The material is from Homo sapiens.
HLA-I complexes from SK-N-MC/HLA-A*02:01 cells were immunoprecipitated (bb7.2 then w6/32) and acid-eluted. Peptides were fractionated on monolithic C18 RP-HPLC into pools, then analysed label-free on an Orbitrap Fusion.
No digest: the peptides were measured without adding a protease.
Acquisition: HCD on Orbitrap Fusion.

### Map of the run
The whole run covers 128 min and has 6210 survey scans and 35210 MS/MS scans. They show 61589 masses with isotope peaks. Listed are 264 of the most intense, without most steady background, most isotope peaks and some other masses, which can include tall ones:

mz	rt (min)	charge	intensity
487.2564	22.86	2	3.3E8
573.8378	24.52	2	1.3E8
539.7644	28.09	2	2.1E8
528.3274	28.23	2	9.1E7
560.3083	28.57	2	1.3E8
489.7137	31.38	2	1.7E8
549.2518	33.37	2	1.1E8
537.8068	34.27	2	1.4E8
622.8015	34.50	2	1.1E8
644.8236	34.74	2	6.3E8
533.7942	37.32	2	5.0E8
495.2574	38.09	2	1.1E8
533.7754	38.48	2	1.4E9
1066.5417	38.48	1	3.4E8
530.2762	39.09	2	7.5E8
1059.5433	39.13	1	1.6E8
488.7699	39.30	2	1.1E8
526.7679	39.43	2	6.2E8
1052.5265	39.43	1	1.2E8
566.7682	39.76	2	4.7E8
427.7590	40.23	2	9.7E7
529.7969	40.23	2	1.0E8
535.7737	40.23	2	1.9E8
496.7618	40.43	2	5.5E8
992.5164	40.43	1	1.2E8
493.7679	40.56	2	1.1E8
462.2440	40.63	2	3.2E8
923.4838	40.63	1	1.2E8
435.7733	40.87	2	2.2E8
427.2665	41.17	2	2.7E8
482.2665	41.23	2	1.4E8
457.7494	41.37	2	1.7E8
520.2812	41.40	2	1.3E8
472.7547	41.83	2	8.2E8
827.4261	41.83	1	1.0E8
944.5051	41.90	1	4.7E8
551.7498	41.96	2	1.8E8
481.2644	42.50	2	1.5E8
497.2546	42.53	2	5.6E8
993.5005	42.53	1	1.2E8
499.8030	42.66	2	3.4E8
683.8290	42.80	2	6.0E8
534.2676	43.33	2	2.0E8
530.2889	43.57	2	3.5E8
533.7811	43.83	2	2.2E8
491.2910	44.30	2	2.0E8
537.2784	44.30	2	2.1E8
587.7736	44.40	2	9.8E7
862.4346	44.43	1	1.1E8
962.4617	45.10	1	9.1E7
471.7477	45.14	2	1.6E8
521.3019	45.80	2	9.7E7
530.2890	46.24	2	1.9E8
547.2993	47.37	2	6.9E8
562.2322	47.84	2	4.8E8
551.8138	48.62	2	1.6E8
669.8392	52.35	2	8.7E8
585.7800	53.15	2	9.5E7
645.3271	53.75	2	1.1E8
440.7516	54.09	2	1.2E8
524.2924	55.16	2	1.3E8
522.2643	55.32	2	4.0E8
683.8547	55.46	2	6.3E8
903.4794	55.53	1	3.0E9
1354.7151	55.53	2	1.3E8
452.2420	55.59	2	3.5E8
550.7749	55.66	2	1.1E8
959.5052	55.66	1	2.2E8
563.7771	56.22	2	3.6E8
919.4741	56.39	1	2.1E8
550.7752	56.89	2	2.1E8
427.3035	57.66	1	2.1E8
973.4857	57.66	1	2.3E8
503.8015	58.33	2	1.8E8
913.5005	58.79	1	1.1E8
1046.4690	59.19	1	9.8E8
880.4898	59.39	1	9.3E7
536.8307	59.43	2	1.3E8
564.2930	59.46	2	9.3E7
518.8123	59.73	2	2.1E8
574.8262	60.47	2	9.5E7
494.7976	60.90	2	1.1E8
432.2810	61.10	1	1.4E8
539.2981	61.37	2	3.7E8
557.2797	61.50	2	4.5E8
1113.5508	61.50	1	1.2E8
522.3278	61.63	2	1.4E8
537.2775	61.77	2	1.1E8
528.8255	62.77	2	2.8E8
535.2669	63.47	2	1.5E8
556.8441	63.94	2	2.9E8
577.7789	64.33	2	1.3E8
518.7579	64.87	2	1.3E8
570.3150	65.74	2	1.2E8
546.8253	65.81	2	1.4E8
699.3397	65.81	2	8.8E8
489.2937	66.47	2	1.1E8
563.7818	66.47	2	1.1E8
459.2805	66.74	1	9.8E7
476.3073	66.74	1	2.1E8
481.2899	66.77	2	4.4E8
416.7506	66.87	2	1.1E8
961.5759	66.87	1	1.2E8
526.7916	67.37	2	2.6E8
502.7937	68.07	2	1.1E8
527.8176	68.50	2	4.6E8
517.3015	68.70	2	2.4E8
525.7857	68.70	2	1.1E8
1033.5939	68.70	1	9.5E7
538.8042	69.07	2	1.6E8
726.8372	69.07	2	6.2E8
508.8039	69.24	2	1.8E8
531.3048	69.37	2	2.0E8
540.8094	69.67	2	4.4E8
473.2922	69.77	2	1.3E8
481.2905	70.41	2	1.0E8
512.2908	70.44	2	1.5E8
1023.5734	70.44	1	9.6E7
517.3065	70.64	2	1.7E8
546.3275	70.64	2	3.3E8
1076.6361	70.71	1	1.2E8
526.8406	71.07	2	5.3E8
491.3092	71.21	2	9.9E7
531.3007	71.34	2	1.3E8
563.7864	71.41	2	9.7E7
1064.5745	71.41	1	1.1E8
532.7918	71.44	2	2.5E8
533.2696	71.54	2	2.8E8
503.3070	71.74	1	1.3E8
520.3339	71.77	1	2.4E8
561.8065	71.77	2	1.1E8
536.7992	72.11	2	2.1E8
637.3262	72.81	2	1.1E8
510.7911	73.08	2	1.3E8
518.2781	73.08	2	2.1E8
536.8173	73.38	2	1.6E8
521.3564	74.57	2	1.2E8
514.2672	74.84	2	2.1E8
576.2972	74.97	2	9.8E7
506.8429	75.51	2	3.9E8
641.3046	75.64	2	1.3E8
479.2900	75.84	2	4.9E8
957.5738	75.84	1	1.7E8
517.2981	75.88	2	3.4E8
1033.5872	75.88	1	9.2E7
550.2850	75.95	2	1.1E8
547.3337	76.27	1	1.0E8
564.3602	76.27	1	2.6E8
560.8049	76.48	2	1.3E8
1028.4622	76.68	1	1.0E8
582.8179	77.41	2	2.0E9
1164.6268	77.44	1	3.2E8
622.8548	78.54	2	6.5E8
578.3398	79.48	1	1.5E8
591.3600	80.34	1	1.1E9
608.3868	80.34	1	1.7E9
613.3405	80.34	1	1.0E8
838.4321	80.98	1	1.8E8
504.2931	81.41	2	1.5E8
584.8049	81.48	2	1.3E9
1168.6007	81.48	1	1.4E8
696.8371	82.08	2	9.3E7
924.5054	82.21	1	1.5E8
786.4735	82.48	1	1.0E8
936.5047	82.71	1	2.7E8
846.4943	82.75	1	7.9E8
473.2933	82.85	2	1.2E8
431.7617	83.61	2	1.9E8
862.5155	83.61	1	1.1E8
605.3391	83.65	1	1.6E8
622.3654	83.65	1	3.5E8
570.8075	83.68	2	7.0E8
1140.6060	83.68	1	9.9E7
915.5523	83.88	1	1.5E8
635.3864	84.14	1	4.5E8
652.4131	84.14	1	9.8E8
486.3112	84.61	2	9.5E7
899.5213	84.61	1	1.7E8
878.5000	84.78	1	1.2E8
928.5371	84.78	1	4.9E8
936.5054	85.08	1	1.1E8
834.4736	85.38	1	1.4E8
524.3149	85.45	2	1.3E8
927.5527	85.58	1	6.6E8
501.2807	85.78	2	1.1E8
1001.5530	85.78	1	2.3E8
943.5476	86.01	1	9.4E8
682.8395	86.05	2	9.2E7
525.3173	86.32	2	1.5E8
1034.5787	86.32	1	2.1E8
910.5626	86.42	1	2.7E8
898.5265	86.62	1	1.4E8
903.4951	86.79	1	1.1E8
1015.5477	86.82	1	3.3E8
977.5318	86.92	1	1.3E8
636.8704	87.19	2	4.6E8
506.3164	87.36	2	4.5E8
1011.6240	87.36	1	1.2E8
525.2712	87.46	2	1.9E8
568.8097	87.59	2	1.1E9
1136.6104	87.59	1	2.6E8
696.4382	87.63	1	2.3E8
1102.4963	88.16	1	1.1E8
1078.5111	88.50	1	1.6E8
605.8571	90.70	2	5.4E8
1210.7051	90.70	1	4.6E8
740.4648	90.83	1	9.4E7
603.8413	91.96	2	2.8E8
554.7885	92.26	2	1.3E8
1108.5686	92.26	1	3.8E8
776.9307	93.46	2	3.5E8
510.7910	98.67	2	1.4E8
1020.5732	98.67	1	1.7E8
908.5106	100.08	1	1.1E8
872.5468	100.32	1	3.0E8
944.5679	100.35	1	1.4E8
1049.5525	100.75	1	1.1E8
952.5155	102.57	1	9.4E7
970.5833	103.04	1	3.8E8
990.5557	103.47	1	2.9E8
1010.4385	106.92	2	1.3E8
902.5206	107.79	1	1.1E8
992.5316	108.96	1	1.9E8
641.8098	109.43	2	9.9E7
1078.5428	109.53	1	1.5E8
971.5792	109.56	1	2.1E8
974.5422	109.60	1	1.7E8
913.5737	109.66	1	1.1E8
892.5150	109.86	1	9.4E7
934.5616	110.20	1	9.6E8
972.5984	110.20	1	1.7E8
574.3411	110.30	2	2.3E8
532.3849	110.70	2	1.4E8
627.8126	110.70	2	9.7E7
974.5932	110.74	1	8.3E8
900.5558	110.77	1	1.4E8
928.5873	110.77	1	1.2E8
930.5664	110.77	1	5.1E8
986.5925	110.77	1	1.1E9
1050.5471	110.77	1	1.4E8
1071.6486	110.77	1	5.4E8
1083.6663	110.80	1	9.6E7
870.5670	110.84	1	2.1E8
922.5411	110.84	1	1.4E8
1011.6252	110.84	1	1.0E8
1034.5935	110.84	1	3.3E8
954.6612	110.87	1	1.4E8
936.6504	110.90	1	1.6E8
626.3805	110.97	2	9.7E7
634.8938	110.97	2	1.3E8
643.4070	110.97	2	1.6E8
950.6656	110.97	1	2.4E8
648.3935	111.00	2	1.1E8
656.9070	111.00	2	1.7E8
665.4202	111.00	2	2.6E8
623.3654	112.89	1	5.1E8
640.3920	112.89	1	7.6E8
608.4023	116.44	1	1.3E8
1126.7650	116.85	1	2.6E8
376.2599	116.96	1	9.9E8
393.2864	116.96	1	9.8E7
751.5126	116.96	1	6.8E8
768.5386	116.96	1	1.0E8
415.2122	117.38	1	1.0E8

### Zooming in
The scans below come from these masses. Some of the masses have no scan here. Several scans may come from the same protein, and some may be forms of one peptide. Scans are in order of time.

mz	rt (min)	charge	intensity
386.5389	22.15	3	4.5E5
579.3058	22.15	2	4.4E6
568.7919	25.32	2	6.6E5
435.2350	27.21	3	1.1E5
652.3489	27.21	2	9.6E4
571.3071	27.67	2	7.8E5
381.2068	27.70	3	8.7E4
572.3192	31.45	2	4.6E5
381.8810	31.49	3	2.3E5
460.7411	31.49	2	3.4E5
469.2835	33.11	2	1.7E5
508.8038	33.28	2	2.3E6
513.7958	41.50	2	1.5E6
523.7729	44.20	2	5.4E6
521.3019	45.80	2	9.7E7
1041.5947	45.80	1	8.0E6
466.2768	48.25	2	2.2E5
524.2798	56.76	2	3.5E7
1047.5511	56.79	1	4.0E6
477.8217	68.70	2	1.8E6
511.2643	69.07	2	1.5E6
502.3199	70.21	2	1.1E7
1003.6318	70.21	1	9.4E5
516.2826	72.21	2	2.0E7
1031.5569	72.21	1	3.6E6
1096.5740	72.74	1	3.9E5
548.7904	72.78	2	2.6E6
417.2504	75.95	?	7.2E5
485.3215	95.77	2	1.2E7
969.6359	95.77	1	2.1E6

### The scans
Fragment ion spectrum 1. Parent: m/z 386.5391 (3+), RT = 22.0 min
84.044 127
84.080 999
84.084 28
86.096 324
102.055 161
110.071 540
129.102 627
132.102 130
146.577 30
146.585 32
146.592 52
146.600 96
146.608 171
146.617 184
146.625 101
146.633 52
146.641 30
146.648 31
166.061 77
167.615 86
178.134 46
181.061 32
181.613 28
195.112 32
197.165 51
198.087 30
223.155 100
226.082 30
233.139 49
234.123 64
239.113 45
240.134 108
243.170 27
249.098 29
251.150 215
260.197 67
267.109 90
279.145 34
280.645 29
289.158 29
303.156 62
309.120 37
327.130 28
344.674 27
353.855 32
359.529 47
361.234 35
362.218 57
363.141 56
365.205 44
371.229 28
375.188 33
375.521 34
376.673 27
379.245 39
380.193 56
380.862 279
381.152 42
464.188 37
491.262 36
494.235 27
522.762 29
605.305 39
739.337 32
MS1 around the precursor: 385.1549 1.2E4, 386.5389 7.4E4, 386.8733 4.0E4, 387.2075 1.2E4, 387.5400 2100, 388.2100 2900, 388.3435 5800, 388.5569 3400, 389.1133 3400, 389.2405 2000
Candidate sequences: no peptide assigned

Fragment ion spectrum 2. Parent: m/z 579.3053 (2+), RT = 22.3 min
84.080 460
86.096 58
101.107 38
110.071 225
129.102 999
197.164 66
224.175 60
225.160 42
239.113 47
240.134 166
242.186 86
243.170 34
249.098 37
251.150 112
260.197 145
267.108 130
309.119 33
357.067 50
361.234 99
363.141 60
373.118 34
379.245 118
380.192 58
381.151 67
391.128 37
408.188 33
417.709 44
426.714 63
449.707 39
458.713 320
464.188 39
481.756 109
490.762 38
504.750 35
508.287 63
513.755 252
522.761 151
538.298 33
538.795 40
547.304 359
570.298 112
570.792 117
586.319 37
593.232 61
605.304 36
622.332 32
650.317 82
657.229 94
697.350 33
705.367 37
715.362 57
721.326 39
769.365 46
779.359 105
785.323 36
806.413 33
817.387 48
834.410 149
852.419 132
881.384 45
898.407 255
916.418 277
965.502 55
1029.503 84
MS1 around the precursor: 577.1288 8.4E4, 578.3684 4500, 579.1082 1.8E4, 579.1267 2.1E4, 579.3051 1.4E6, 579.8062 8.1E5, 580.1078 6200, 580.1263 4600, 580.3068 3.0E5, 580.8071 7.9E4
Candidate sequences:
1. KLHENM[Oxidation]EKL: 99%
Assigned peaks:
m/z 84.080: K-NH3 immonium
m/z 86.096: L/I immonium
m/z 101.107: a_1
m/z 110.071: H immonium
m/z 224.175: b_2-H2O
m/z 225.160: b_2-NH3
m/z 239.113: internal-HE-CO
m/z 242.186: b_2
m/z 243.170: y_2-NH3
m/z 249.098: internal-HE-H2O
m/z 251.150: internal-LH
m/z 260.197: y_2
m/z 267.108: internal-HE
m/z 361.234: b_3-H2O
m/z 363.141: internal-HEN-H2O
m/z 373.118: internal-ENM[Oxidation]-H2O
m/z 379.245: b_3
m/z 380.192: internal-LHE
m/z 381.151: internal-HEN
m/z 391.128: internal-ENM[Oxidation]
m/z 426.714: y_7-CH4SO^2
m/z 449.707: b_7^2
m/z 458.713: y_7^2
m/z 504.750: b_8-H2O^2
m/z 508.287: b_4
m/z 513.755: b_8^2
m/z 547.304: prec-CH4SO^2
m/z 570.298: prec-H2O^2
m/z 570.792: prec-NH3^2
m/z 586.319: y_5-CH4SO
m/z 605.304: b_5-NH3
m/z 622.332: b_5
m/z 650.317: y_5
m/z 705.367: b_6-CH4SO
m/z 715.362: y_6-CH4SO
m/z 769.365: b_6
m/z 779.359: y_6
m/z 834.410: b_7-CH4SO
m/z 852.419: y_7-CH4SO
m/z 881.384: b_7-NH3
m/z 898.407: b_7
m/z 916.418: y_7
m/z 965.502: y_8-CH4SO
m/z 1029.503: y_8

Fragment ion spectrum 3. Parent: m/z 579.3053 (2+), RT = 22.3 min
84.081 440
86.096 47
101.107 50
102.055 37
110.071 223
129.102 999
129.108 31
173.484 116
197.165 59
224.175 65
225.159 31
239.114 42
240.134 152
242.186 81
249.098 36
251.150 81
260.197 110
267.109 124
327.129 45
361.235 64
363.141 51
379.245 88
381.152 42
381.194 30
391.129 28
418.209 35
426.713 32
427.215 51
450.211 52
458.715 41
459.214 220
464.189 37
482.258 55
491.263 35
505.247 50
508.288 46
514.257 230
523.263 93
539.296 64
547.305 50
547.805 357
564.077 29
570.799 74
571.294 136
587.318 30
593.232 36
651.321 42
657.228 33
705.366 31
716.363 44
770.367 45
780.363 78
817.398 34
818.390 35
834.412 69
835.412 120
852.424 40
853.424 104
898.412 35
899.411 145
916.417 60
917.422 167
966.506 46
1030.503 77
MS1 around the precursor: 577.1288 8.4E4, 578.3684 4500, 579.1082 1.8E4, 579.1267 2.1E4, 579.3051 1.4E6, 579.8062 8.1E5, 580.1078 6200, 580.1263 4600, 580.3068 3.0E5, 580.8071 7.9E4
The same precursor as scan 2 and at about the same time. Shared peaks include scan 2's b_2, b_3, b_4, b_7, y_2, y_7 and y_7^2.
Candidate sequences:
1. KLHENM[Oxidation]EKL: 95%
Assigned peaks:
m/z 84.081: K-NH3 immonium
m/z 86.096: L/I immonium
m/z 101.107: a_1
m/z 102.055: E immonium
m/z 110.071: H immonium
m/z 224.175: b_2-H2O
m/z 225.159: b_2-NH3
m/z 242.186: b_2
m/z 260.197: y_2
m/z 361.235: b_3-H2O
m/z 379.245: b_3
m/z 426.713: y_7-CH4SO^2
m/z 458.715: y_7^2
m/z 491.263: b_4-NH3
m/z 505.247: b_8-NH3^2
m/z 508.288: b_4
m/z 547.305: prec-CH4SO^2
m/z 705.366: b_6-CH4SO
m/z 834.412: b_7-CH4SO
m/z 852.424: y_7-CH4SO
m/z 898.412: b_7
m/z 916.417: y_7

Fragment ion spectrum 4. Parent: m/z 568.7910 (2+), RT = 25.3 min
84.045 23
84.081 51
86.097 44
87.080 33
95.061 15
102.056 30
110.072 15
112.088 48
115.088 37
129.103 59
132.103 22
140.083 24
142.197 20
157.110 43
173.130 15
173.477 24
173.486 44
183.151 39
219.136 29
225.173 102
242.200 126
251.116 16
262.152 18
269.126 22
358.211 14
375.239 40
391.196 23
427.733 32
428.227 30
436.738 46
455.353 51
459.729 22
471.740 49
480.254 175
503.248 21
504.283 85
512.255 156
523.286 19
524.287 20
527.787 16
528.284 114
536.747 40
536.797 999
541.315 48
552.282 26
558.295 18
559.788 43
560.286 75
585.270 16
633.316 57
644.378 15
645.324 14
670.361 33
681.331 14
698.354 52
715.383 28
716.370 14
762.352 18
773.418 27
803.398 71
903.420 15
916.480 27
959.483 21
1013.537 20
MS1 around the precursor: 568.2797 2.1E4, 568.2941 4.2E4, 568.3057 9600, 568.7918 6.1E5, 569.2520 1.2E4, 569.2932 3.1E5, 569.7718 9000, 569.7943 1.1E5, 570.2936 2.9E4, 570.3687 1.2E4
Candidate sequences:
1. RIM[Oxidation]SEERSL: 99%
Assigned peaks:
m/z 84.045: E-H2O immonium
m/z 86.097: L/I immonium
m/z 102.056: E immonium
m/z 112.088: R-NH3 immonium
m/z 132.103: y_1
m/z 219.136: y_2
m/z 242.200: a_2
m/z 358.211: y_3-NH3
m/z 375.239: y_3
m/z 459.729: b_7^2
m/z 503.248: b_8^2
m/z 504.283: y_4
m/z 536.797: prec-CH4SO^2
m/z 559.788: prec-H2O^2
m/z 560.286: prec-NH3^2
m/z 698.354: b_6-CH4SO
m/z 762.352: b_6
m/z 803.398: y_7-CH4SO
m/z 916.480: y_8-CH4SO

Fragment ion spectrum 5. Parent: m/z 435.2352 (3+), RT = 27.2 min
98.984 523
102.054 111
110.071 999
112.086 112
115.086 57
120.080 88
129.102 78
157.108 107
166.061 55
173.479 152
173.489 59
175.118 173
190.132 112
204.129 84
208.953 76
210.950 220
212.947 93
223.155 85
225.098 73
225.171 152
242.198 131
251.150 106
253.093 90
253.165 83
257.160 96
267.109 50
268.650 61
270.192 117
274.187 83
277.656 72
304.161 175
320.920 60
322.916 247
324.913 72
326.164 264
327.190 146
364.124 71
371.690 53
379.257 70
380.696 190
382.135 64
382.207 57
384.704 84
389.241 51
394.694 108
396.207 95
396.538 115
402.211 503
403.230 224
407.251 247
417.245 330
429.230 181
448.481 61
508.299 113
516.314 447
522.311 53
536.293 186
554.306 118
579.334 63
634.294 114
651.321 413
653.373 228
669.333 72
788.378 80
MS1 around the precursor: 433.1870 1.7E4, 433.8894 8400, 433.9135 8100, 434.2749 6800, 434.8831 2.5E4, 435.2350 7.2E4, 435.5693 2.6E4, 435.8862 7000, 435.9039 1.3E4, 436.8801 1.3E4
Candidate sequences:
1. RLHEDHLERV: 99%
Assigned peaks:
m/z 102.054: E immonium
m/z 110.071: H immonium
m/z 112.086: R-NH3 immonium
m/z 204.129: b_3^2
m/z 223.155: internal-LH-CO
m/z 225.098: internal-DH-CO
m/z 242.198: a_2
m/z 251.150: internal-LH
m/z 253.093: internal-DH
m/z 253.165: b_2-NH3
m/z 257.160: y_2-NH3
m/z 267.109: internal-HE
m/z 268.650: b_4^2
m/z 270.192: b_2
m/z 274.187: y_2
m/z 326.164: b_5^2
m/z 327.190: y_5^2
m/z 364.124: internal-HED-H2O
m/z 379.257: a_3
m/z 382.135: internal-HED
m/z 384.704: y_6^2
m/z 389.241: b_3-H2O
m/z 394.694: b_6^2
m/z 403.230: y_3
m/z 407.251: b_3
m/z 429.230: prec-H2O^3
m/z 508.299: a_4
m/z 516.314: y_4
m/z 536.293: b_4
m/z 634.294: b_5-NH3
m/z 651.321: b_5
m/z 653.373: y_5
m/z 788.378: b_6

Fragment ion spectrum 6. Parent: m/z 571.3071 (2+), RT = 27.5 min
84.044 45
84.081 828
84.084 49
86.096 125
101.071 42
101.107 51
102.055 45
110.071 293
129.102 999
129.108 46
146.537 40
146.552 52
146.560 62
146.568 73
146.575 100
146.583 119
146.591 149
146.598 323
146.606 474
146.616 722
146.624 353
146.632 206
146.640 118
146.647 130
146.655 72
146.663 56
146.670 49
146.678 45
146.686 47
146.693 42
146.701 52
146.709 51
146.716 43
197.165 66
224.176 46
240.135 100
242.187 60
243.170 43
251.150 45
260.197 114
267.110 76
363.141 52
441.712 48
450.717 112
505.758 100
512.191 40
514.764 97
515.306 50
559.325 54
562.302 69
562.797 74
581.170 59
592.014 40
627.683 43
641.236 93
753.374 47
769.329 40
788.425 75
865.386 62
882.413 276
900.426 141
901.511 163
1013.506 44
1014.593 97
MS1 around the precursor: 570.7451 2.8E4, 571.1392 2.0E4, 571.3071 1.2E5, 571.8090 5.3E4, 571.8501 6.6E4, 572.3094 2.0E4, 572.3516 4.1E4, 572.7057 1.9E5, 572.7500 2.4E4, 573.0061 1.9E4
Against scan 2, this peptide measures about 16.00 Da lighter. Shared peaks include that scan's b_2 and y_2. Shifted by that mass, divided by the ion's charge: scan 2's b_6 to 753.374, b_7 to 882.413, b_7^2 to 441.712, b_8^2 to 505.758, y_7 to 900.426.
Candidate sequences:
1. KLHENMEKL: 99%
Assigned peaks:
m/z 84.044: E-H2O immonium
m/z 84.081: K-NH3 immonium
m/z 86.096: L/I immonium
m/z 101.107: a_1
m/z 102.055: E immonium
m/z 110.071: H immonium
m/z 224.176: b_2-H2O
m/z 242.187: b_2
m/z 243.170: y_2-NH3
m/z 260.197: y_2
m/z 441.712: b_7^2
m/z 450.717: y_7^2
m/z 505.758: b_8^2
m/z 512.191: internal-HENM
m/z 562.302: prec-H2O^2
m/z 562.797: prec-NH3^2
m/z 753.374: b_6
m/z 865.386: b_7-NH3
m/z 882.413: b_7
m/z 900.426: y_7
m/z 1013.506: y_8

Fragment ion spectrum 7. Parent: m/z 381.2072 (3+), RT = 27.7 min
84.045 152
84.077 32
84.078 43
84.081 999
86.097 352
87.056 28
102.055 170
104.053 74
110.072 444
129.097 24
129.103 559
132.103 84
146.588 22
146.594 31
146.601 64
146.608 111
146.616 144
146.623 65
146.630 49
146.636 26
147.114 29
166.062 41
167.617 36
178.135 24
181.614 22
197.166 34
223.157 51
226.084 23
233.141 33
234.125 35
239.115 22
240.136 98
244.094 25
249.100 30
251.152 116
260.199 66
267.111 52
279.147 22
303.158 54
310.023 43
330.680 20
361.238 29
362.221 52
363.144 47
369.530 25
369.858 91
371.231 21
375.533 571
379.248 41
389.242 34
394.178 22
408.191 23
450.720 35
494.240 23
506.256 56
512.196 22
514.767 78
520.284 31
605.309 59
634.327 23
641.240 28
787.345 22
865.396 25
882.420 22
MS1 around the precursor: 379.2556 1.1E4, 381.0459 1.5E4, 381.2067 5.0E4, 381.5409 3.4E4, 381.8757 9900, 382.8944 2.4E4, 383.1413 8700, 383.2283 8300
The same neutral mass as scan 6, in a different charge state and at about the same time. The peaks in common include that scan's b_7, y_2 and y_7^2.
Candidate sequences:
1. KLHENMEKL: 99%
Assigned peaks:
m/z 84.045: E-H2O immonium
m/z 84.081: K-NH3 immonium
m/z 86.097: L/I immonium
m/z 87.056: N immonium
m/z 102.055: E immonium
m/z 104.053: M immonium
m/z 110.072: H immonium
m/z 132.103: y_1
m/z 181.614: b_3-NH3^2
m/z 260.199: y_2
m/z 303.158: b_5-NH3^2
m/z 361.238: b_3-H2O
m/z 362.221: b_3-NH3
m/z 371.231: y_3-H2O
m/z 375.533: prec-NH3^3
m/z 379.248: b_3
m/z 389.242: y_3
m/z 450.720: y_7^2
m/z 494.240: internal-LHEN
m/z 512.196: internal-HENM
m/z 520.284: y_4
m/z 605.309: b_5-NH3
m/z 634.327: y_5
m/z 865.396: b_7-NH3
m/z 882.420: b_7

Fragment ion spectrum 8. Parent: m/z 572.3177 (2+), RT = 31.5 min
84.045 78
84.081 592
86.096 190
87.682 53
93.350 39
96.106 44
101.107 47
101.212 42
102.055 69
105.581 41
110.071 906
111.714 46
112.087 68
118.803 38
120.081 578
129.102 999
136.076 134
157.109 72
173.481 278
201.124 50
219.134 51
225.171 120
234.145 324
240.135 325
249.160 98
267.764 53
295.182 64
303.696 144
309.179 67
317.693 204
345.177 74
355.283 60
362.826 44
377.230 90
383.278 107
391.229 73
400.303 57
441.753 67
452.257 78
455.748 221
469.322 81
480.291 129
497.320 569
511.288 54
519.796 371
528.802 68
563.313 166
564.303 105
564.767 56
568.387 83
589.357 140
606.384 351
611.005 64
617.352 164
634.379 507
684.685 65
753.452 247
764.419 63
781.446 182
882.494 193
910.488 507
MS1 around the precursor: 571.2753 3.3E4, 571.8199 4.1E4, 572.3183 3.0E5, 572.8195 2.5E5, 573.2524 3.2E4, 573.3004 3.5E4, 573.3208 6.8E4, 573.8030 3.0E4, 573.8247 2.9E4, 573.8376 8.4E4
Candidate sequences:
1. RLINHFEKS: 99%
Assigned peaks:
m/z 84.045: E-H2O immonium
m/z 84.081: K-NH3 immonium
m/z 86.096: L/I immonium
m/z 101.107: K immonium
m/z 102.055: E immonium
m/z 110.071: H immonium
m/z 112.087: R-NH3 immonium
m/z 120.081: F immonium
m/z 234.145: y_2
m/z 249.160: b_4^2
m/z 309.179: b_5-NH3^2
m/z 317.693: b_5^2
m/z 345.177: y_3-H2O
m/z 355.283: a_3
m/z 383.278: b_3
m/z 391.229: b_6^2
m/z 455.748: b_7^2
m/z 469.322: a_4
m/z 480.291: b_4-NH3
m/z 497.320: b_4
m/z 511.288: b_8-NH3^2
m/z 519.796: b_8^2
m/z 563.313: prec-H2O^2
m/z 606.384: a_5
m/z 617.352: b_5-NH3
m/z 634.379: b_5
m/z 753.452: a_6
m/z 764.419: b_6-NH3
m/z 781.446: b_6
m/z 882.494: a_7
m/z 910.488: b_7

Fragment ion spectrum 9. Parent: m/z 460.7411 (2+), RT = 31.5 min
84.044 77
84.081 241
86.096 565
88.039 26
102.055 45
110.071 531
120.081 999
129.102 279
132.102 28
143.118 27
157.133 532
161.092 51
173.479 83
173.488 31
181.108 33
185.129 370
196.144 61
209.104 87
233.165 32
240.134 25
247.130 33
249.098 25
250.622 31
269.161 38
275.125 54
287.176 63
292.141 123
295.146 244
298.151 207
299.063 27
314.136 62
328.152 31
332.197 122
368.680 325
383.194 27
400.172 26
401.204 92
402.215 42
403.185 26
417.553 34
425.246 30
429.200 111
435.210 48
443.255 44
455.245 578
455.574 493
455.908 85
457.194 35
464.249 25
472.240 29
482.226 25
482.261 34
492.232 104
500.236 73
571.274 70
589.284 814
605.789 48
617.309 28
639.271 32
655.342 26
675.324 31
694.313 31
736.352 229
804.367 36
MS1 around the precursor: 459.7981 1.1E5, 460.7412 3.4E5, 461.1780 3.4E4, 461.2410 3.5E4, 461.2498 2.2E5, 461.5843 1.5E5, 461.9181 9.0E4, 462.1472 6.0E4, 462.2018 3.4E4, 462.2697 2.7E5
Candidate sequences:
1. ALFPGSTDL: 99%
Assigned peaks:
m/z 86.096: L/I immonium
m/z 88.039: D immonium
m/z 120.081: F immonium
m/z 132.102: y_1
m/z 157.133: a_2
m/z 185.129: b_2
m/z 247.130: y_2
m/z 332.197: b_3
m/z 435.210: y_4
m/z 492.232: y_5
m/z 571.274: y_6-H2O
m/z 589.284: y_6
m/z 736.352: y_7

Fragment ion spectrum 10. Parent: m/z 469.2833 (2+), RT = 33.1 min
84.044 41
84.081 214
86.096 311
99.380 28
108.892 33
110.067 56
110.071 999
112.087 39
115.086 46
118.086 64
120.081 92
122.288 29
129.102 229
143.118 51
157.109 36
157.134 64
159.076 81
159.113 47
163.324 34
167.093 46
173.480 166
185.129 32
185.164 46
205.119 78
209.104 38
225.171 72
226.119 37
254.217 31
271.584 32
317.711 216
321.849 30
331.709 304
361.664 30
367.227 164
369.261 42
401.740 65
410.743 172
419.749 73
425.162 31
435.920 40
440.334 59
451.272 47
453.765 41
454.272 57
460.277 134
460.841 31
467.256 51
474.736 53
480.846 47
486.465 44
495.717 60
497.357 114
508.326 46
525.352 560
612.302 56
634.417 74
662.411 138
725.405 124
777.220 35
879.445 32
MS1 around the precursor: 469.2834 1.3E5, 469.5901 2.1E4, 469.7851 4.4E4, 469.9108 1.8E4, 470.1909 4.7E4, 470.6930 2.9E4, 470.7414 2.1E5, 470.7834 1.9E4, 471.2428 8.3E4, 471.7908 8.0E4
Candidate sequences:
1. RLVVGHASV: 98%
Assigned peaks:
m/z 86.096: L/I immonium
m/z 110.071: H immonium
m/z 112.087: R-NH3 immonium
m/z 118.086: y_1
m/z 159.076: internal-AS
m/z 205.119: y_2
m/z 209.104: internal-HA
m/z 331.709: b_6^2
m/z 367.227: b_7^2
m/z 369.261: b_3
m/z 401.740: b_8-H2O^2
m/z 410.743: b_8^2
m/z 460.277: prec-H2O^2
m/z 497.357: a_5
m/z 508.326: b_5-NH3
m/z 525.352: b_5
m/z 634.417: a_6
m/z 662.411: b_6

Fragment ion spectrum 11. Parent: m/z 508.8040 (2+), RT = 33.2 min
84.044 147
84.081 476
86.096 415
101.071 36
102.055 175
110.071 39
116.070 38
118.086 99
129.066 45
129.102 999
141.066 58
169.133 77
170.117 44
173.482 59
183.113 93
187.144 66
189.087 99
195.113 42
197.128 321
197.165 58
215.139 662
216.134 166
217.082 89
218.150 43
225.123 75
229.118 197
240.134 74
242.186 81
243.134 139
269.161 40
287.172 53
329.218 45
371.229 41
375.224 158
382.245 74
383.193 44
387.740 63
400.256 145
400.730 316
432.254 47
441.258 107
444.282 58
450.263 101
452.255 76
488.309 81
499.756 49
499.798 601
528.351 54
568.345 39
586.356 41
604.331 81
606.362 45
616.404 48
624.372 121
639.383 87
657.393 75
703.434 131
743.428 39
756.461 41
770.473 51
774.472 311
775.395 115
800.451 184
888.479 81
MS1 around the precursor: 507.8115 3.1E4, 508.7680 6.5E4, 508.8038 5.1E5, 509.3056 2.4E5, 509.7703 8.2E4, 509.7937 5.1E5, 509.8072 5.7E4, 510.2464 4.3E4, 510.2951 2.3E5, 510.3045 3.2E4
Candidate sequences:
1. ELASKIKEV: 99%
Assigned peaks:
m/z 84.044: E-H2O immonium
m/z 84.081: K-NH3 immonium
m/z 86.096: L/I immonium
m/z 102.055: a_1
m/z 118.086: y_1
m/z 215.139: a_2
m/z 216.134: internal-SK
m/z 225.123: b_2-H2O
m/z 229.118: y_2-H2O
m/z 242.186: internal-KI
m/z 243.134: b_2
m/z 269.161: internal-ASK-H2O
m/z 287.172: internal-ASK
m/z 329.218: internal-SKI
m/z 371.229: internal-IKE
m/z 375.224: y_3
m/z 383.193: b_4-H2O
m/z 387.740: y_7^2
m/z 400.256: internal-LASK
m/z 441.258: b_8-H2O^2
m/z 444.282: y_8^2
m/z 450.263: b_8^2
m/z 488.309: y_4
m/z 499.798: prec-H2O^2
m/z 616.404: y_5
m/z 624.372: b_6-H2O
m/z 703.434: y_6
m/z 756.461: y_7-H2O
m/z 770.473: b_7
m/z 774.472: y_7

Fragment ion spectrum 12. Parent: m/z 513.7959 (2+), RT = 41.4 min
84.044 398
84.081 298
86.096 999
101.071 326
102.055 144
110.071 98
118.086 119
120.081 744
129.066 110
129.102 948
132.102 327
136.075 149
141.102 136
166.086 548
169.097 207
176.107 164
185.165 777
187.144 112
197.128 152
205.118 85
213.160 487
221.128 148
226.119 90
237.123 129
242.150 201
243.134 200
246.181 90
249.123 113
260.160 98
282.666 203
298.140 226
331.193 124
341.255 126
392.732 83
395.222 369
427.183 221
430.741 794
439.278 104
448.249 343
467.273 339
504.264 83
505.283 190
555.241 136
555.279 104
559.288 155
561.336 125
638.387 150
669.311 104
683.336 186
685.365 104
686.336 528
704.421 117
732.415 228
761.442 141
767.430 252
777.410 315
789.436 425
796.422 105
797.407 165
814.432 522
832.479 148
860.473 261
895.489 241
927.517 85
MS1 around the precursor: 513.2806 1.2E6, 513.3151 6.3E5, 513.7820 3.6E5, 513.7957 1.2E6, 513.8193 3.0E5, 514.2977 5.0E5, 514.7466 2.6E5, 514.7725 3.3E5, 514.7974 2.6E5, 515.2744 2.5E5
Candidate sequences:
1. VLKPAEEQL: 99%
Assigned peaks:
m/z 84.044: E-H2O immonium
m/z 84.081: K-NH3 immonium
m/z 86.096: L/I immonium
m/z 101.071: Q immonium
m/z 102.055: E immonium
m/z 132.102: y_1
m/z 185.165: a_2
m/z 213.160: b_2
m/z 242.150: y_2-H2O
m/z 243.134: y_2-NH3
m/z 260.160: y_2
m/z 298.140: internal-PAE
m/z 341.255: b_3
m/z 427.183: internal-PAEE
m/z 448.249: b_8^2
m/z 505.283: prec-NH3^2
m/z 555.241: internal-PAEEQ
m/z 638.387: b_6
m/z 669.311: y_6-NH3
m/z 686.336: y_6
m/z 767.430: b_7
m/z 796.422: y_7-H2O
m/z 797.407: y_7-NH3
m/z 814.432: y_7
m/z 895.489: b_8
m/z 927.517: y_8

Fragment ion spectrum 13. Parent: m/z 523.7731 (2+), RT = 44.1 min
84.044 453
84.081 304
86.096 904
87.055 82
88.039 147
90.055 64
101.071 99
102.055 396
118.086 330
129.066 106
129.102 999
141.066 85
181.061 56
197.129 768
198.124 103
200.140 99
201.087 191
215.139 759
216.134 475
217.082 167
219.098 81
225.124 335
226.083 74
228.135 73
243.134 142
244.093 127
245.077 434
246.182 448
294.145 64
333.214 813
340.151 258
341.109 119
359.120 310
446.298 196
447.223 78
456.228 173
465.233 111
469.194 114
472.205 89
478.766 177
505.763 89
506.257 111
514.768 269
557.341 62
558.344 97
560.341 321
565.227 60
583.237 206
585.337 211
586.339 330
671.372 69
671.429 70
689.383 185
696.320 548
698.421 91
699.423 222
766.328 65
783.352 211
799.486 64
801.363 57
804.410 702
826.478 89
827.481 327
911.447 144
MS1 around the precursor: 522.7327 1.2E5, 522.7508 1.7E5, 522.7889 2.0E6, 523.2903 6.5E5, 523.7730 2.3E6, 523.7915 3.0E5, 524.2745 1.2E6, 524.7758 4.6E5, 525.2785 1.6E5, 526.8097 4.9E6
Candidate sequences:
1. ELDENISKV: 99%
Assigned peaks:
m/z 84.044: E-H2O immonium
m/z 84.081: K-NH3 immonium
m/z 86.096: L/I immonium
m/z 87.055: N immonium
m/z 88.039: D immonium
m/z 102.055: a_1
m/z 118.086: y_1
m/z 198.124: internal-SK-H2O
m/z 200.140: internal-NI-CO
m/z 215.139: a_2
m/z 216.134: internal-SK
m/z 217.082: internal-DE-CO
m/z 225.124: b_2-H2O
m/z 226.083: internal-EN-H2O
m/z 228.135: internal-NI
m/z 243.134: b_2
m/z 244.093: internal-EN
m/z 245.077: internal-DE
m/z 246.182: y_2
m/z 333.214: y_3
m/z 340.151: b_3-H2O
m/z 341.109: internal-DEN-H2O
m/z 359.120: internal-DEN
m/z 446.298: y_4
m/z 456.228: b_8-H2O^2
m/z 465.233: b_8^2
m/z 469.194: b_4-H2O
m/z 472.205: internal-LDEN
m/z 514.768: prec-H2O^2
m/z 560.341: y_5
m/z 583.237: b_5-H2O
m/z 671.372: y_6-H2O
m/z 689.383: y_6
m/z 696.320: b_6-H2O
m/z 783.352: b_7-H2O
m/z 801.363: b_7
m/z 804.410: y_7
m/z 911.447: b_8-H2O

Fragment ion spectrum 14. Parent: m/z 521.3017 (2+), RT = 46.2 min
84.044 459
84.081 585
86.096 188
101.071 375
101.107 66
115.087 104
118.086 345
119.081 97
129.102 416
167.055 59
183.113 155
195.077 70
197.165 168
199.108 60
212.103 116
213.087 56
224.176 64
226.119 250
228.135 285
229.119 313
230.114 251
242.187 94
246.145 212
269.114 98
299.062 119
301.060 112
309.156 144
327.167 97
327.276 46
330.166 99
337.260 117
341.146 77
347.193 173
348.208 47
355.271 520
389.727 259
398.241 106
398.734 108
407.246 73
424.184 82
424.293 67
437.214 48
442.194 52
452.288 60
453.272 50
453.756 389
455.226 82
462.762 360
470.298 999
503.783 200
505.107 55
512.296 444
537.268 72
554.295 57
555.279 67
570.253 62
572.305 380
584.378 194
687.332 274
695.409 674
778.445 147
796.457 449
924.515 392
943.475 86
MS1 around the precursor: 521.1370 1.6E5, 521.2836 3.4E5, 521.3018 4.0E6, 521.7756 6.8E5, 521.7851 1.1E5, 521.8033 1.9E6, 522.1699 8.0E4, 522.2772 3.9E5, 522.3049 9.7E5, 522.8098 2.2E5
Candidate sequences:
1. KLIDPQTQV: 99%
Assigned peaks:
m/z 84.044: Q-NH3 immonium
m/z 84.081: K-NH3 immonium
m/z 86.096: L/I immonium
m/z 101.071: Q immonium
m/z 101.107: a_1
m/z 118.086: y_1
m/z 212.103: internal-QT-H2O
m/z 213.087: internal-DP
m/z 224.176: b_2-H2O
m/z 226.119: internal-PQ
m/z 228.135: y_2-H2O
m/z 229.119: y_2-NH3
m/z 230.114: internal-QT
m/z 242.187: b_2
m/z 246.145: y_2
m/z 309.156: internal-PQT-H2O
m/z 327.167: internal-PQT
m/z 327.276: a_3
m/z 330.166: y_3-NH3
m/z 337.260: b_3-H2O
m/z 341.146: internal-DPQ
m/z 347.193: y_3
m/z 348.208: b_6^2
m/z 355.271: b_3
m/z 389.727: b_7-H2O^2
m/z 398.734: b_7^2
m/z 442.194: internal-DPQT
m/z 452.288: b_4-H2O
m/z 453.272: b_4-NH3
m/z 453.756: b_8-H2O^2
m/z 455.226: internal-PQTQ
m/z 462.762: b_8^2
m/z 470.298: b_4
m/z 512.296: prec-H2O^2
m/z 554.295: y_5-H2O
m/z 555.279: y_5-NH3
m/z 572.305: y_5
m/z 687.332: y_6
m/z 695.409: b_6
m/z 778.445: b_7-H2O
m/z 796.457: b_7
m/z 924.515: b_8

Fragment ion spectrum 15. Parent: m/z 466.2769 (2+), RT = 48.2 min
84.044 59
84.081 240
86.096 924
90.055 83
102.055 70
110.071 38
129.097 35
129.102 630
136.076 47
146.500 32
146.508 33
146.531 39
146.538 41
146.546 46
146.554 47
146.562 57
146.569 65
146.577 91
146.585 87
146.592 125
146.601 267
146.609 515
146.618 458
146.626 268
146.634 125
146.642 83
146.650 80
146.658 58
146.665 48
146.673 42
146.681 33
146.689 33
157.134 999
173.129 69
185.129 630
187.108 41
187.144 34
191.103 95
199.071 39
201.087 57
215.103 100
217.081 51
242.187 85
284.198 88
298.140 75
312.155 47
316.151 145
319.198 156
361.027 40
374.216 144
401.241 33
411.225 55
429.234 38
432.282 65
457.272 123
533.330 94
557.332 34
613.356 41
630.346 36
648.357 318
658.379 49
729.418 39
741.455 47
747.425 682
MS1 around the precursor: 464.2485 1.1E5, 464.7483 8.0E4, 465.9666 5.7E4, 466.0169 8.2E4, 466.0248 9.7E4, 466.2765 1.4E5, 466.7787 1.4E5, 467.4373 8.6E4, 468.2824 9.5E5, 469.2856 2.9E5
Candidate sequences:
1. AIVDTLKTA: 99%
Assigned peaks:
m/z 84.081: K-NH3 immonium
m/z 86.096: L/I immonium
m/z 90.055: y_1
m/z 157.134: a_2
m/z 185.129: b_2
m/z 187.108: internal-VD-CO
m/z 191.103: y_2
m/z 199.071: internal-DT-H2O
m/z 215.103: internal-VD
m/z 217.081: internal-DT
m/z 242.187: internal-LK
m/z 284.198: b_3
m/z 298.140: internal-VDT-H2O
m/z 316.151: internal-VDT
m/z 319.198: y_3
m/z 374.216: y_7^2
m/z 429.234: internal-IVDT
m/z 432.282: y_4
m/z 457.272: prec-H2O^2
m/z 533.330: y_5
m/z 613.356: b_6
m/z 630.346: y_6-H2O
m/z 648.357: y_6
m/z 729.418: y_7-H2O
m/z 741.455: b_7
m/z 747.425: y_7

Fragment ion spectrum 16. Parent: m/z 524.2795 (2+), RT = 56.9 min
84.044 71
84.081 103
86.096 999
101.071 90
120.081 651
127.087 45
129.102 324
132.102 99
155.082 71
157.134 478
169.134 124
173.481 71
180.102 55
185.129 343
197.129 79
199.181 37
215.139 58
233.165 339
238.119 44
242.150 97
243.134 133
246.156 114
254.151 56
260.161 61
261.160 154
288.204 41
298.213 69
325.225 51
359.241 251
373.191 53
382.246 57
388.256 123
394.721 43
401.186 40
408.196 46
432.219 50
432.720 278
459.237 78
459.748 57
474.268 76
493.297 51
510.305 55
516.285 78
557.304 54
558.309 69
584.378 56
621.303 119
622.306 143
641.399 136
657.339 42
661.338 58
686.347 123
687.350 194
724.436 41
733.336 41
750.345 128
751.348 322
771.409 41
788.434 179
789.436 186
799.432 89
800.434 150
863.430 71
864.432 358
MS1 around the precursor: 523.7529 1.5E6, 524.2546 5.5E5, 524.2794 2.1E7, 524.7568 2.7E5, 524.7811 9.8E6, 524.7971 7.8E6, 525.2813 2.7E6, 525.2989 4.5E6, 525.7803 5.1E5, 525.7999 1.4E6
Candidate sequences:
1. ALLEM[Oxidation]DARL: 99%
Assigned peaks:
m/z 84.044: E-H2O immonium
m/z 86.096: L/I immonium
m/z 132.102: y_1
m/z 157.134: a_2
m/z 185.129: b_2
m/z 288.204: y_2
m/z 298.213: b_3
m/z 359.241: y_3
m/z 432.219: y_7^2
m/z 474.268: y_4
m/z 557.304: y_5-CH4SO
m/z 621.303: y_5
m/z 686.347: y_6-CH4SO
m/z 750.345: y_6
m/z 799.432: y_7-CH4SO
m/z 863.430: y_7
Looks chimeric with: FLM[Oxidation]GPVKQL [z=2] - y_2 260.161, b_2 261.160, y_3 388.256, b_3 408.196, y_5 584.378, y_6 641.399, b_6 661.338, y_7 788.434, b_7 789.436

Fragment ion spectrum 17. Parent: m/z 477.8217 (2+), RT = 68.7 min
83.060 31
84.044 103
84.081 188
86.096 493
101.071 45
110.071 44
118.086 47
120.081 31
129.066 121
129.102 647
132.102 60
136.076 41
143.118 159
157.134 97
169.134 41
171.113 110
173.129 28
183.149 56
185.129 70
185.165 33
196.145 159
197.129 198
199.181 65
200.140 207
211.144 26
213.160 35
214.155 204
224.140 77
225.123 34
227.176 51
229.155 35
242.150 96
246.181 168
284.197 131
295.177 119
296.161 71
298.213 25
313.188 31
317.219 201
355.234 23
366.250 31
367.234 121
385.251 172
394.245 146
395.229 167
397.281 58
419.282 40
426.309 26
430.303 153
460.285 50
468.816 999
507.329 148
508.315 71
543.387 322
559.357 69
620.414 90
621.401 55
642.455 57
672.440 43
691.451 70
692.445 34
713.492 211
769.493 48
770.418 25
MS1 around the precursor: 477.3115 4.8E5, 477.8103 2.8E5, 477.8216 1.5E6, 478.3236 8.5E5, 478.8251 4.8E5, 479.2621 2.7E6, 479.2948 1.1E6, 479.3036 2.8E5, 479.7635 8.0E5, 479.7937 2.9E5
Candidate sequences:
1. QIAVLIAKV: 99%
Assigned peaks:
m/z 84.044: Q-NH3 immonium
m/z 84.081: K-NH3 immonium
m/z 86.096: L/I immonium
m/z 101.071: a_1
m/z 118.086: y_1
m/z 143.118: internal-AV-CO
m/z 157.134: internal-IA-CO
m/z 171.113: internal-AV
m/z 185.129: internal-IA
m/z 185.165: internal-VL-CO
m/z 199.181: internal-LI-CO
m/z 200.140: internal-AK
m/z 213.160: internal-VL
m/z 214.155: a_2
m/z 224.140: b_2-H2O
m/z 225.123: b_2-NH3
m/z 227.176: internal-LI
m/z 229.155: y_2-NH3
m/z 242.150: b_2
m/z 246.181: y_2
m/z 284.197: internal-IAV
m/z 295.177: b_3-H2O
m/z 296.161: b_3-NH3
m/z 298.213: internal-LIA
m/z 313.188: b_3
m/z 317.219: y_3
m/z 394.245: b_4-H2O
m/z 395.229: b_4-NH3
m/z 397.281: internal-IAVL
m/z 419.282: b_8^2
m/z 426.309: internal-LIAK
m/z 430.303: y_4
m/z 468.816: prec-H2O^2
m/z 507.329: b_5-H2O
m/z 508.315: b_5-NH3
m/z 543.387: y_5
m/z 620.414: b_6-H2O
m/z 621.401: b_6-NH3
m/z 642.455: y_6
m/z 691.451: b_7-H2O
m/z 713.492: y_7

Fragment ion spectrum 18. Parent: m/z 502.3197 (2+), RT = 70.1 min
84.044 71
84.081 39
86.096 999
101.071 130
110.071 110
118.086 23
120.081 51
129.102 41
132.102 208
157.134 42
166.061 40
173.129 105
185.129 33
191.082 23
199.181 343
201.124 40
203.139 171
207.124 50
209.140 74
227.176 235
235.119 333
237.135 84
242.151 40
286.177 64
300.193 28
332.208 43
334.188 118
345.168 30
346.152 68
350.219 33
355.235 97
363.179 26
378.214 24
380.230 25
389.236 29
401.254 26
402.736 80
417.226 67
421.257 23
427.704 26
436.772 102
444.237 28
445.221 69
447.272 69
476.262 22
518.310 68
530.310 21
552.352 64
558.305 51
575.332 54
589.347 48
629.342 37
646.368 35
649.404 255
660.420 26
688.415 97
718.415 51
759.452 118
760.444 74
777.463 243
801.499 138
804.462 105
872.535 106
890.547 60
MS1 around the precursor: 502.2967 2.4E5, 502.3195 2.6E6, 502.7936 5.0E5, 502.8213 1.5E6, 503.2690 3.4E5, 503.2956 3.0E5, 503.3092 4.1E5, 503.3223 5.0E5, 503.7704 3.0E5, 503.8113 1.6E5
Candidate sequences:
1. ILQPHVIAL: 99%
Assigned peaks:
m/z 84.044: Q-NH3 immonium
m/z 86.096: L/I immonium
m/z 101.071: Q immonium
m/z 110.071: H immonium
m/z 132.102: y_1
m/z 185.129: y_2-H2O
m/z 199.181: a_2
m/z 203.139: y_2
m/z 207.124: internal-PH-CO
m/z 209.140: internal-HV-CO
m/z 227.176: b_2
m/z 235.119: internal-PH
m/z 237.135: internal-HV
m/z 242.151: internal-LQ
m/z 334.188: internal-PHV
m/z 350.219: internal-HVI
m/z 355.235: b_3
m/z 363.179: internal-QPH
m/z 389.236: y_7^2
m/z 401.254: b_7^2
m/z 421.257: internal-HVIA
m/z 436.772: b_8^2
m/z 447.272: internal-PHVI
m/z 476.262: internal-LQPH
m/z 518.310: internal-PHVIA
m/z 552.352: y_5
m/z 589.347: b_5
m/z 649.404: y_6
m/z 660.420: a_6
m/z 688.415: b_6
m/z 760.444: y_7-NH3
m/z 777.463: y_7
m/z 801.499: b_7
m/z 872.535: b_8
m/z 890.547: y_8

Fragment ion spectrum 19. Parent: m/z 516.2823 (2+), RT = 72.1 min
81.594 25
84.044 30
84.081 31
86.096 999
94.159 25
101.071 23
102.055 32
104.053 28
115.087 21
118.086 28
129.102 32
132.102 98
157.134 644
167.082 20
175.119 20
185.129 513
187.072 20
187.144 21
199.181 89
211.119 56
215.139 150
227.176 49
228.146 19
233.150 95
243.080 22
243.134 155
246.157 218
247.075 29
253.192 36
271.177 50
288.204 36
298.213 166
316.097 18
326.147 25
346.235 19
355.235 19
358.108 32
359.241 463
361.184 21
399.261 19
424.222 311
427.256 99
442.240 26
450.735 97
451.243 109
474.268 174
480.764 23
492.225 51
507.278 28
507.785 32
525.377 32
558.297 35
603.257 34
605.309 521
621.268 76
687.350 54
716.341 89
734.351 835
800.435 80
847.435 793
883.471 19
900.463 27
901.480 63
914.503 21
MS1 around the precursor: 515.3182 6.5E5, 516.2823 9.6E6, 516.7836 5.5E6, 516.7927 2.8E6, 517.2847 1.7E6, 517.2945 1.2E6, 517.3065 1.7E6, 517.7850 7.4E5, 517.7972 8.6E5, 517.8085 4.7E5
Compared with scan 16, the neutral mass is about 15.99 Da lighter. Recurring here: that scan's b_2, b_3, y_1, y_2, y_3 and y_4. Shifted by that mass, divided by the ion's charge: scan 16's y_5 to 605.309, y_6 to 734.351, y_7 to 847.435, y_7^2 to 424.222.
Candidate sequences:
1. ALLEMDARL: 99%
Assigned peaks:
m/z 84.044: E-H2O immonium
m/z 86.096: L/I immonium
m/z 102.055: E immonium
m/z 104.053: M immonium
m/z 132.102: y_1
m/z 157.134: a_2
m/z 185.129: b_2
m/z 187.072: internal-DA
m/z 199.181: internal-LL-CO
m/z 215.139: internal-LE-CO
m/z 227.176: internal-LL
m/z 228.146: internal-AR
m/z 243.134: internal-LE
m/z 247.075: internal-MD
m/z 271.177: y_2-NH3
m/z 288.204: y_2
m/z 298.213: b_3
m/z 359.241: y_3
m/z 399.261: a_4
m/z 424.222: y_7^2
m/z 427.256: b_4
m/z 450.735: b_8^2
m/z 474.268: y_4
m/z 480.764: y_8^2
m/z 507.278: prec-H2O^2
m/z 507.785: prec-H2O^2+i
m/z 558.297: b_5
m/z 605.309: y_5
m/z 716.341: y_6-H2O
m/z 734.351: y_6
m/z 847.435: y_7
m/z 900.463: b_8

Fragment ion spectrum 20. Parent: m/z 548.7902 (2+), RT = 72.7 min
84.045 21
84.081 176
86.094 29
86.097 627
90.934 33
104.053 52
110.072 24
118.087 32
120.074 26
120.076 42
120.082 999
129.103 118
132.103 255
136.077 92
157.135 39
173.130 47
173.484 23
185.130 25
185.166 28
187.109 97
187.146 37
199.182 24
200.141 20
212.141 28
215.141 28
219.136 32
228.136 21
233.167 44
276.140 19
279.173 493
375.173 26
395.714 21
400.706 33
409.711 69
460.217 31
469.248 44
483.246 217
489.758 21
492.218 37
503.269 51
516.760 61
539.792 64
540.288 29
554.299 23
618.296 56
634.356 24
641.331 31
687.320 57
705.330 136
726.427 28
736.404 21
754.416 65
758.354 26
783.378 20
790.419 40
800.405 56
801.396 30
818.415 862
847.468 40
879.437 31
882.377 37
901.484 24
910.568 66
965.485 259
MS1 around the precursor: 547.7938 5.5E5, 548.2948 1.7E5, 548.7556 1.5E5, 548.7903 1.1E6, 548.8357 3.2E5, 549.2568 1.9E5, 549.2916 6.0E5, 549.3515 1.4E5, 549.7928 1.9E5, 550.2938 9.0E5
Candidate sequences:
1. KM[Oxidation]NIDSIFI: 99%
Assigned peaks:
m/z 84.081: K-NH3 immonium
m/z 86.097: L/I immonium
m/z 104.053: M immonium
m/z 120.082: F immonium
m/z 132.103: y_1
m/z 200.141: internal-NI-CO
m/z 212.141: b_2-CH4SO
m/z 228.136: internal-NI
m/z 276.140: b_2
m/z 279.173: y_2
m/z 375.173: internal-M[Oxidation]NI
m/z 400.706: b_7-H2O^2
m/z 409.711: b_7^2
m/z 483.246: b_8^2
m/z 503.269: b_4
m/z 539.792: prec-H2O^2
m/z 554.299: b_5-CH4SO
m/z 618.296: b_5
m/z 641.331: b_6-CH4SO
m/z 687.320: b_6-H2O
m/z 705.330: b_6
m/z 754.416: b_7-CH4SO
m/z 790.419: a_7
m/z 800.405: b_7-H2O
m/z 818.415: b_7
m/z 901.484: b_8-CH4SO
m/z 965.485: b_8

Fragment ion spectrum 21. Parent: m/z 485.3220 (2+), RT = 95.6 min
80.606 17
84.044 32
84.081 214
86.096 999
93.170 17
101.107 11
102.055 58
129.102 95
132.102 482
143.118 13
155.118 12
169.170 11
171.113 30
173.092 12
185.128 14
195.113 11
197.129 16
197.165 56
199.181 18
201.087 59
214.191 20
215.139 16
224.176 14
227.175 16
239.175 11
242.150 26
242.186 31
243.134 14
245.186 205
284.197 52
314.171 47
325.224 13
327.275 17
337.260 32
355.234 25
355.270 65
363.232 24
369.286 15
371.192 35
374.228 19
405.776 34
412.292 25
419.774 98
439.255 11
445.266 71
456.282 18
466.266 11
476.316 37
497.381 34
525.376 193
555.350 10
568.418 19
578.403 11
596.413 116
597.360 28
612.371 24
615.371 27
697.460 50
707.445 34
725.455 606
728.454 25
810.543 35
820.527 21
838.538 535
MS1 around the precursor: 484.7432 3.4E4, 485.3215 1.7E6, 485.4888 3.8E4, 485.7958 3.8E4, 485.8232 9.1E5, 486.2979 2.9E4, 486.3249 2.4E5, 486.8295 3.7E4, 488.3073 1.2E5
Candidate sequences:
1. KLLGLAELL: 99%
Assigned peaks:
m/z 84.044: E-H2O immonium
m/z 84.081: K-NH3 immonium
m/z 86.096: L/I immonium
m/z 101.107: a_1
m/z 102.055: E immonium
m/z 132.102: y_1
m/z 143.118: internal-LG-CO
m/z 171.113: internal-LG
m/z 173.092: internal-AE-CO
m/z 185.128: internal-LA
m/z 201.087: internal-AE
m/z 214.191: a_2
m/z 215.139: internal-EL-CO
m/z 224.176: b_2-H2O
m/z 227.175: y_2-H2O
m/z 242.150: internal-GLA
m/z 242.186: b_2
m/z 243.134: internal-EL
m/z 245.186: y_2
m/z 284.197: internal-LLG
m/z 314.171: internal-LAE
m/z 327.275: a_3
m/z 337.260: b_3-H2O
m/z 355.234: internal-LGLA
m/z 355.270: b_3
m/z 363.232: b_7^2
m/z 371.192: internal-GLAE
m/z 374.228: y_3
m/z 412.292: b_4
m/z 419.774: b_8^2
m/z 445.266: y_4
m/z 476.316: prec-H2O^2
m/z 497.381: a_5
m/z 525.376: b_5
m/z 568.418: a_6
m/z 578.403: b_6-H2O
m/z 596.413: b_6
m/z 597.360: y_6-H2O
m/z 615.371: y_6
m/z 697.460: a_7
m/z 707.445: b_7-H2O
m/z 725.455: b_7
m/z 728.454: y_7
m/z 810.543: a_8
m/z 820.527: b_8-H2O
m/z 838.538: b_8

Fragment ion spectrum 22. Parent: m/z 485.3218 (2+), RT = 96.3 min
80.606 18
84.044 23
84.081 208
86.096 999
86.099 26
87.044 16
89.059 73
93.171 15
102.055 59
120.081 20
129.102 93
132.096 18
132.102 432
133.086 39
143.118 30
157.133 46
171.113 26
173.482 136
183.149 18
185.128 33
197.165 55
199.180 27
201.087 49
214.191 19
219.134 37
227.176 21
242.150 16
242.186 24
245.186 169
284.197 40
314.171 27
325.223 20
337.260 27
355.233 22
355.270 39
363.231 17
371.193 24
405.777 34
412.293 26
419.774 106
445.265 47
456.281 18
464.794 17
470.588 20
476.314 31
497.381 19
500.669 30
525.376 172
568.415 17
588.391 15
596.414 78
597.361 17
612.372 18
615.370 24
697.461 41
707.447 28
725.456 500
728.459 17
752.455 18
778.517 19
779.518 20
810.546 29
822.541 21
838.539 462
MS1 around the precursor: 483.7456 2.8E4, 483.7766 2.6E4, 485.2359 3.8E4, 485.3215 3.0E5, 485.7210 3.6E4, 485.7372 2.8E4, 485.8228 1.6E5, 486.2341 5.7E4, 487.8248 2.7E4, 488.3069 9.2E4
Same precursor as scan 21. Recurring here: that scan's b_7^2, b_8, b_8^2, y_1, y_2, y_4, y_6 and y_7.
Candidate sequences:
1. KLLGLAELL: 99%
Assigned peaks:
m/z 84.044: E-H2O immonium
m/z 84.081: K-NH3 immonium
m/z 86.096: L/I immonium
m/z 102.055: E immonium
m/z 132.102: y_1
m/z 143.118: internal-LG-CO
m/z 157.133: internal-LA-CO
m/z 171.113: internal-LG
m/z 185.128: internal-LA
m/z 201.087: internal-AE
m/z 214.191: a_2
m/z 227.176: y_2-H2O
m/z 242.150: internal-GLA
m/z 242.186: b_2
m/z 245.186: y_2
m/z 284.197: internal-LLG
m/z 314.171: internal-LAE
m/z 337.260: b_3-H2O
m/z 355.233: internal-LGLA
m/z 355.270: b_3
m/z 363.231: b_7^2
m/z 371.193: internal-GLAE
m/z 412.293: b_4
m/z 419.774: b_8^2
m/z 445.265: y_4
m/z 476.314: prec-H2O^2
m/z 497.381: a_5
m/z 525.376: b_5
m/z 568.415: a_6
m/z 596.414: b_6
m/z 597.361: y_6-H2O
m/z 615.370: y_6
m/z 697.461: a_7
m/z 707.447: b_7-H2O
m/z 725.456: b_7
m/z 728.459: y_7
m/z 810.546: a_8
m/z 838.539: b_8

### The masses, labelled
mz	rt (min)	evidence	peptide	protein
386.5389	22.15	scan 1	unknown	-
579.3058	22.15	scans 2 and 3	KLHENM[Oxidation]EKL	DIAPH3
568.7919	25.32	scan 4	RIM[Oxidation]SEERSL	DIAPH3
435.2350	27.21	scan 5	RLHEDHLERV	EXOSC4
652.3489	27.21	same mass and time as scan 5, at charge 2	RLHEDHLERV	EXOSC4
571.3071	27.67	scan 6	KLHENMEKL	DIAPH3
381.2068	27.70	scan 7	KLHENMEKL	DIAPH3
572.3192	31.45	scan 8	RLINHFEKS	SETX
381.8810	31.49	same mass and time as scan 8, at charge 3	RLINHFEKS	SETX
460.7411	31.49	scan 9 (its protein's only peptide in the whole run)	ALFPGSTDL	BICRA (rests on one peptide)
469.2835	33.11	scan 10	RLVVGHASV	FZD5
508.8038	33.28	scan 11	ELASKIKEV	SETX
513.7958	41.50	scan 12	VLKPAEEQL	IPO11
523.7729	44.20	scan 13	ELDENISKV	SETX
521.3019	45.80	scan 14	KLIDPQTQV	APPL1
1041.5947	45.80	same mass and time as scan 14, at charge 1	KLIDPQTQV	APPL1
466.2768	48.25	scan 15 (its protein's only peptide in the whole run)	AIVDTLKTA	SNX19 (rests on one peptide)
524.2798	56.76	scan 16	ALLEM[Oxidation]DARL	EXOSC4
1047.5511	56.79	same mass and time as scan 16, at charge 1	ALLEM[Oxidation]DARL	EXOSC4
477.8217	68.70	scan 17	QIAVLIAKV	IPO11
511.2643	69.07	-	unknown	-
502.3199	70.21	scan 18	ILQPHVIAL	VPS13A
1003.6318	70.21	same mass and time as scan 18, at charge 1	ILQPHVIAL	VPS13A
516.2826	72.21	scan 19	ALLEMDARL	EXOSC4
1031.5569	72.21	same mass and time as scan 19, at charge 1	ALLEMDARL	EXOSC4
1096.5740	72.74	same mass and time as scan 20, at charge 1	KM[Oxidation]NIDSIFI	VPS13A
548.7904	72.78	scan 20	KM[Oxidation]NIDSIFI	VPS13A
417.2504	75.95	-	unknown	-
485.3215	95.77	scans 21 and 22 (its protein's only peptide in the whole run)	KLLGLAELL	NBAS (rests on one peptide)
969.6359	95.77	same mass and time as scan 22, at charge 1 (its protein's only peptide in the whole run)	KLLGLAELL	NBAS (rests on one peptide)

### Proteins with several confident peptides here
- Scans 2, 3, 4, 6 and 7: 2 peptides of Protein diaphanous homolog 3 (DIAPH3, Q9NSV4). These scans cover residues 262-270 and 969-977 of its 1193 residues.
- Scans 5, 16 and 19: 2 peptides of Exosome complex component RRP41 (EXOSC4, Q9NPD3). These scans cover residues 197-213 of its 245 residues.
- Scans 8, 11 and 13: 3 peptides of Probable helicase senataxin (SETX, Q7Z333). These scans cover residues 68-76, 2111-2119 and 2125-2133 of its 2677 residues.
- Scans 12 and 17: 2 peptides of Importin-11 (IPO11, Q9UI26). These scans cover residues 24-32 and 108-116 of its 975 residues.
- Scans 18 and 20: 2 peptides of Intermembrane lipid transfer protein VPS13A (VPS13A, Q96RL7). These scans cover residues 1723-1731 and 2614-2622 of its 3174 residues.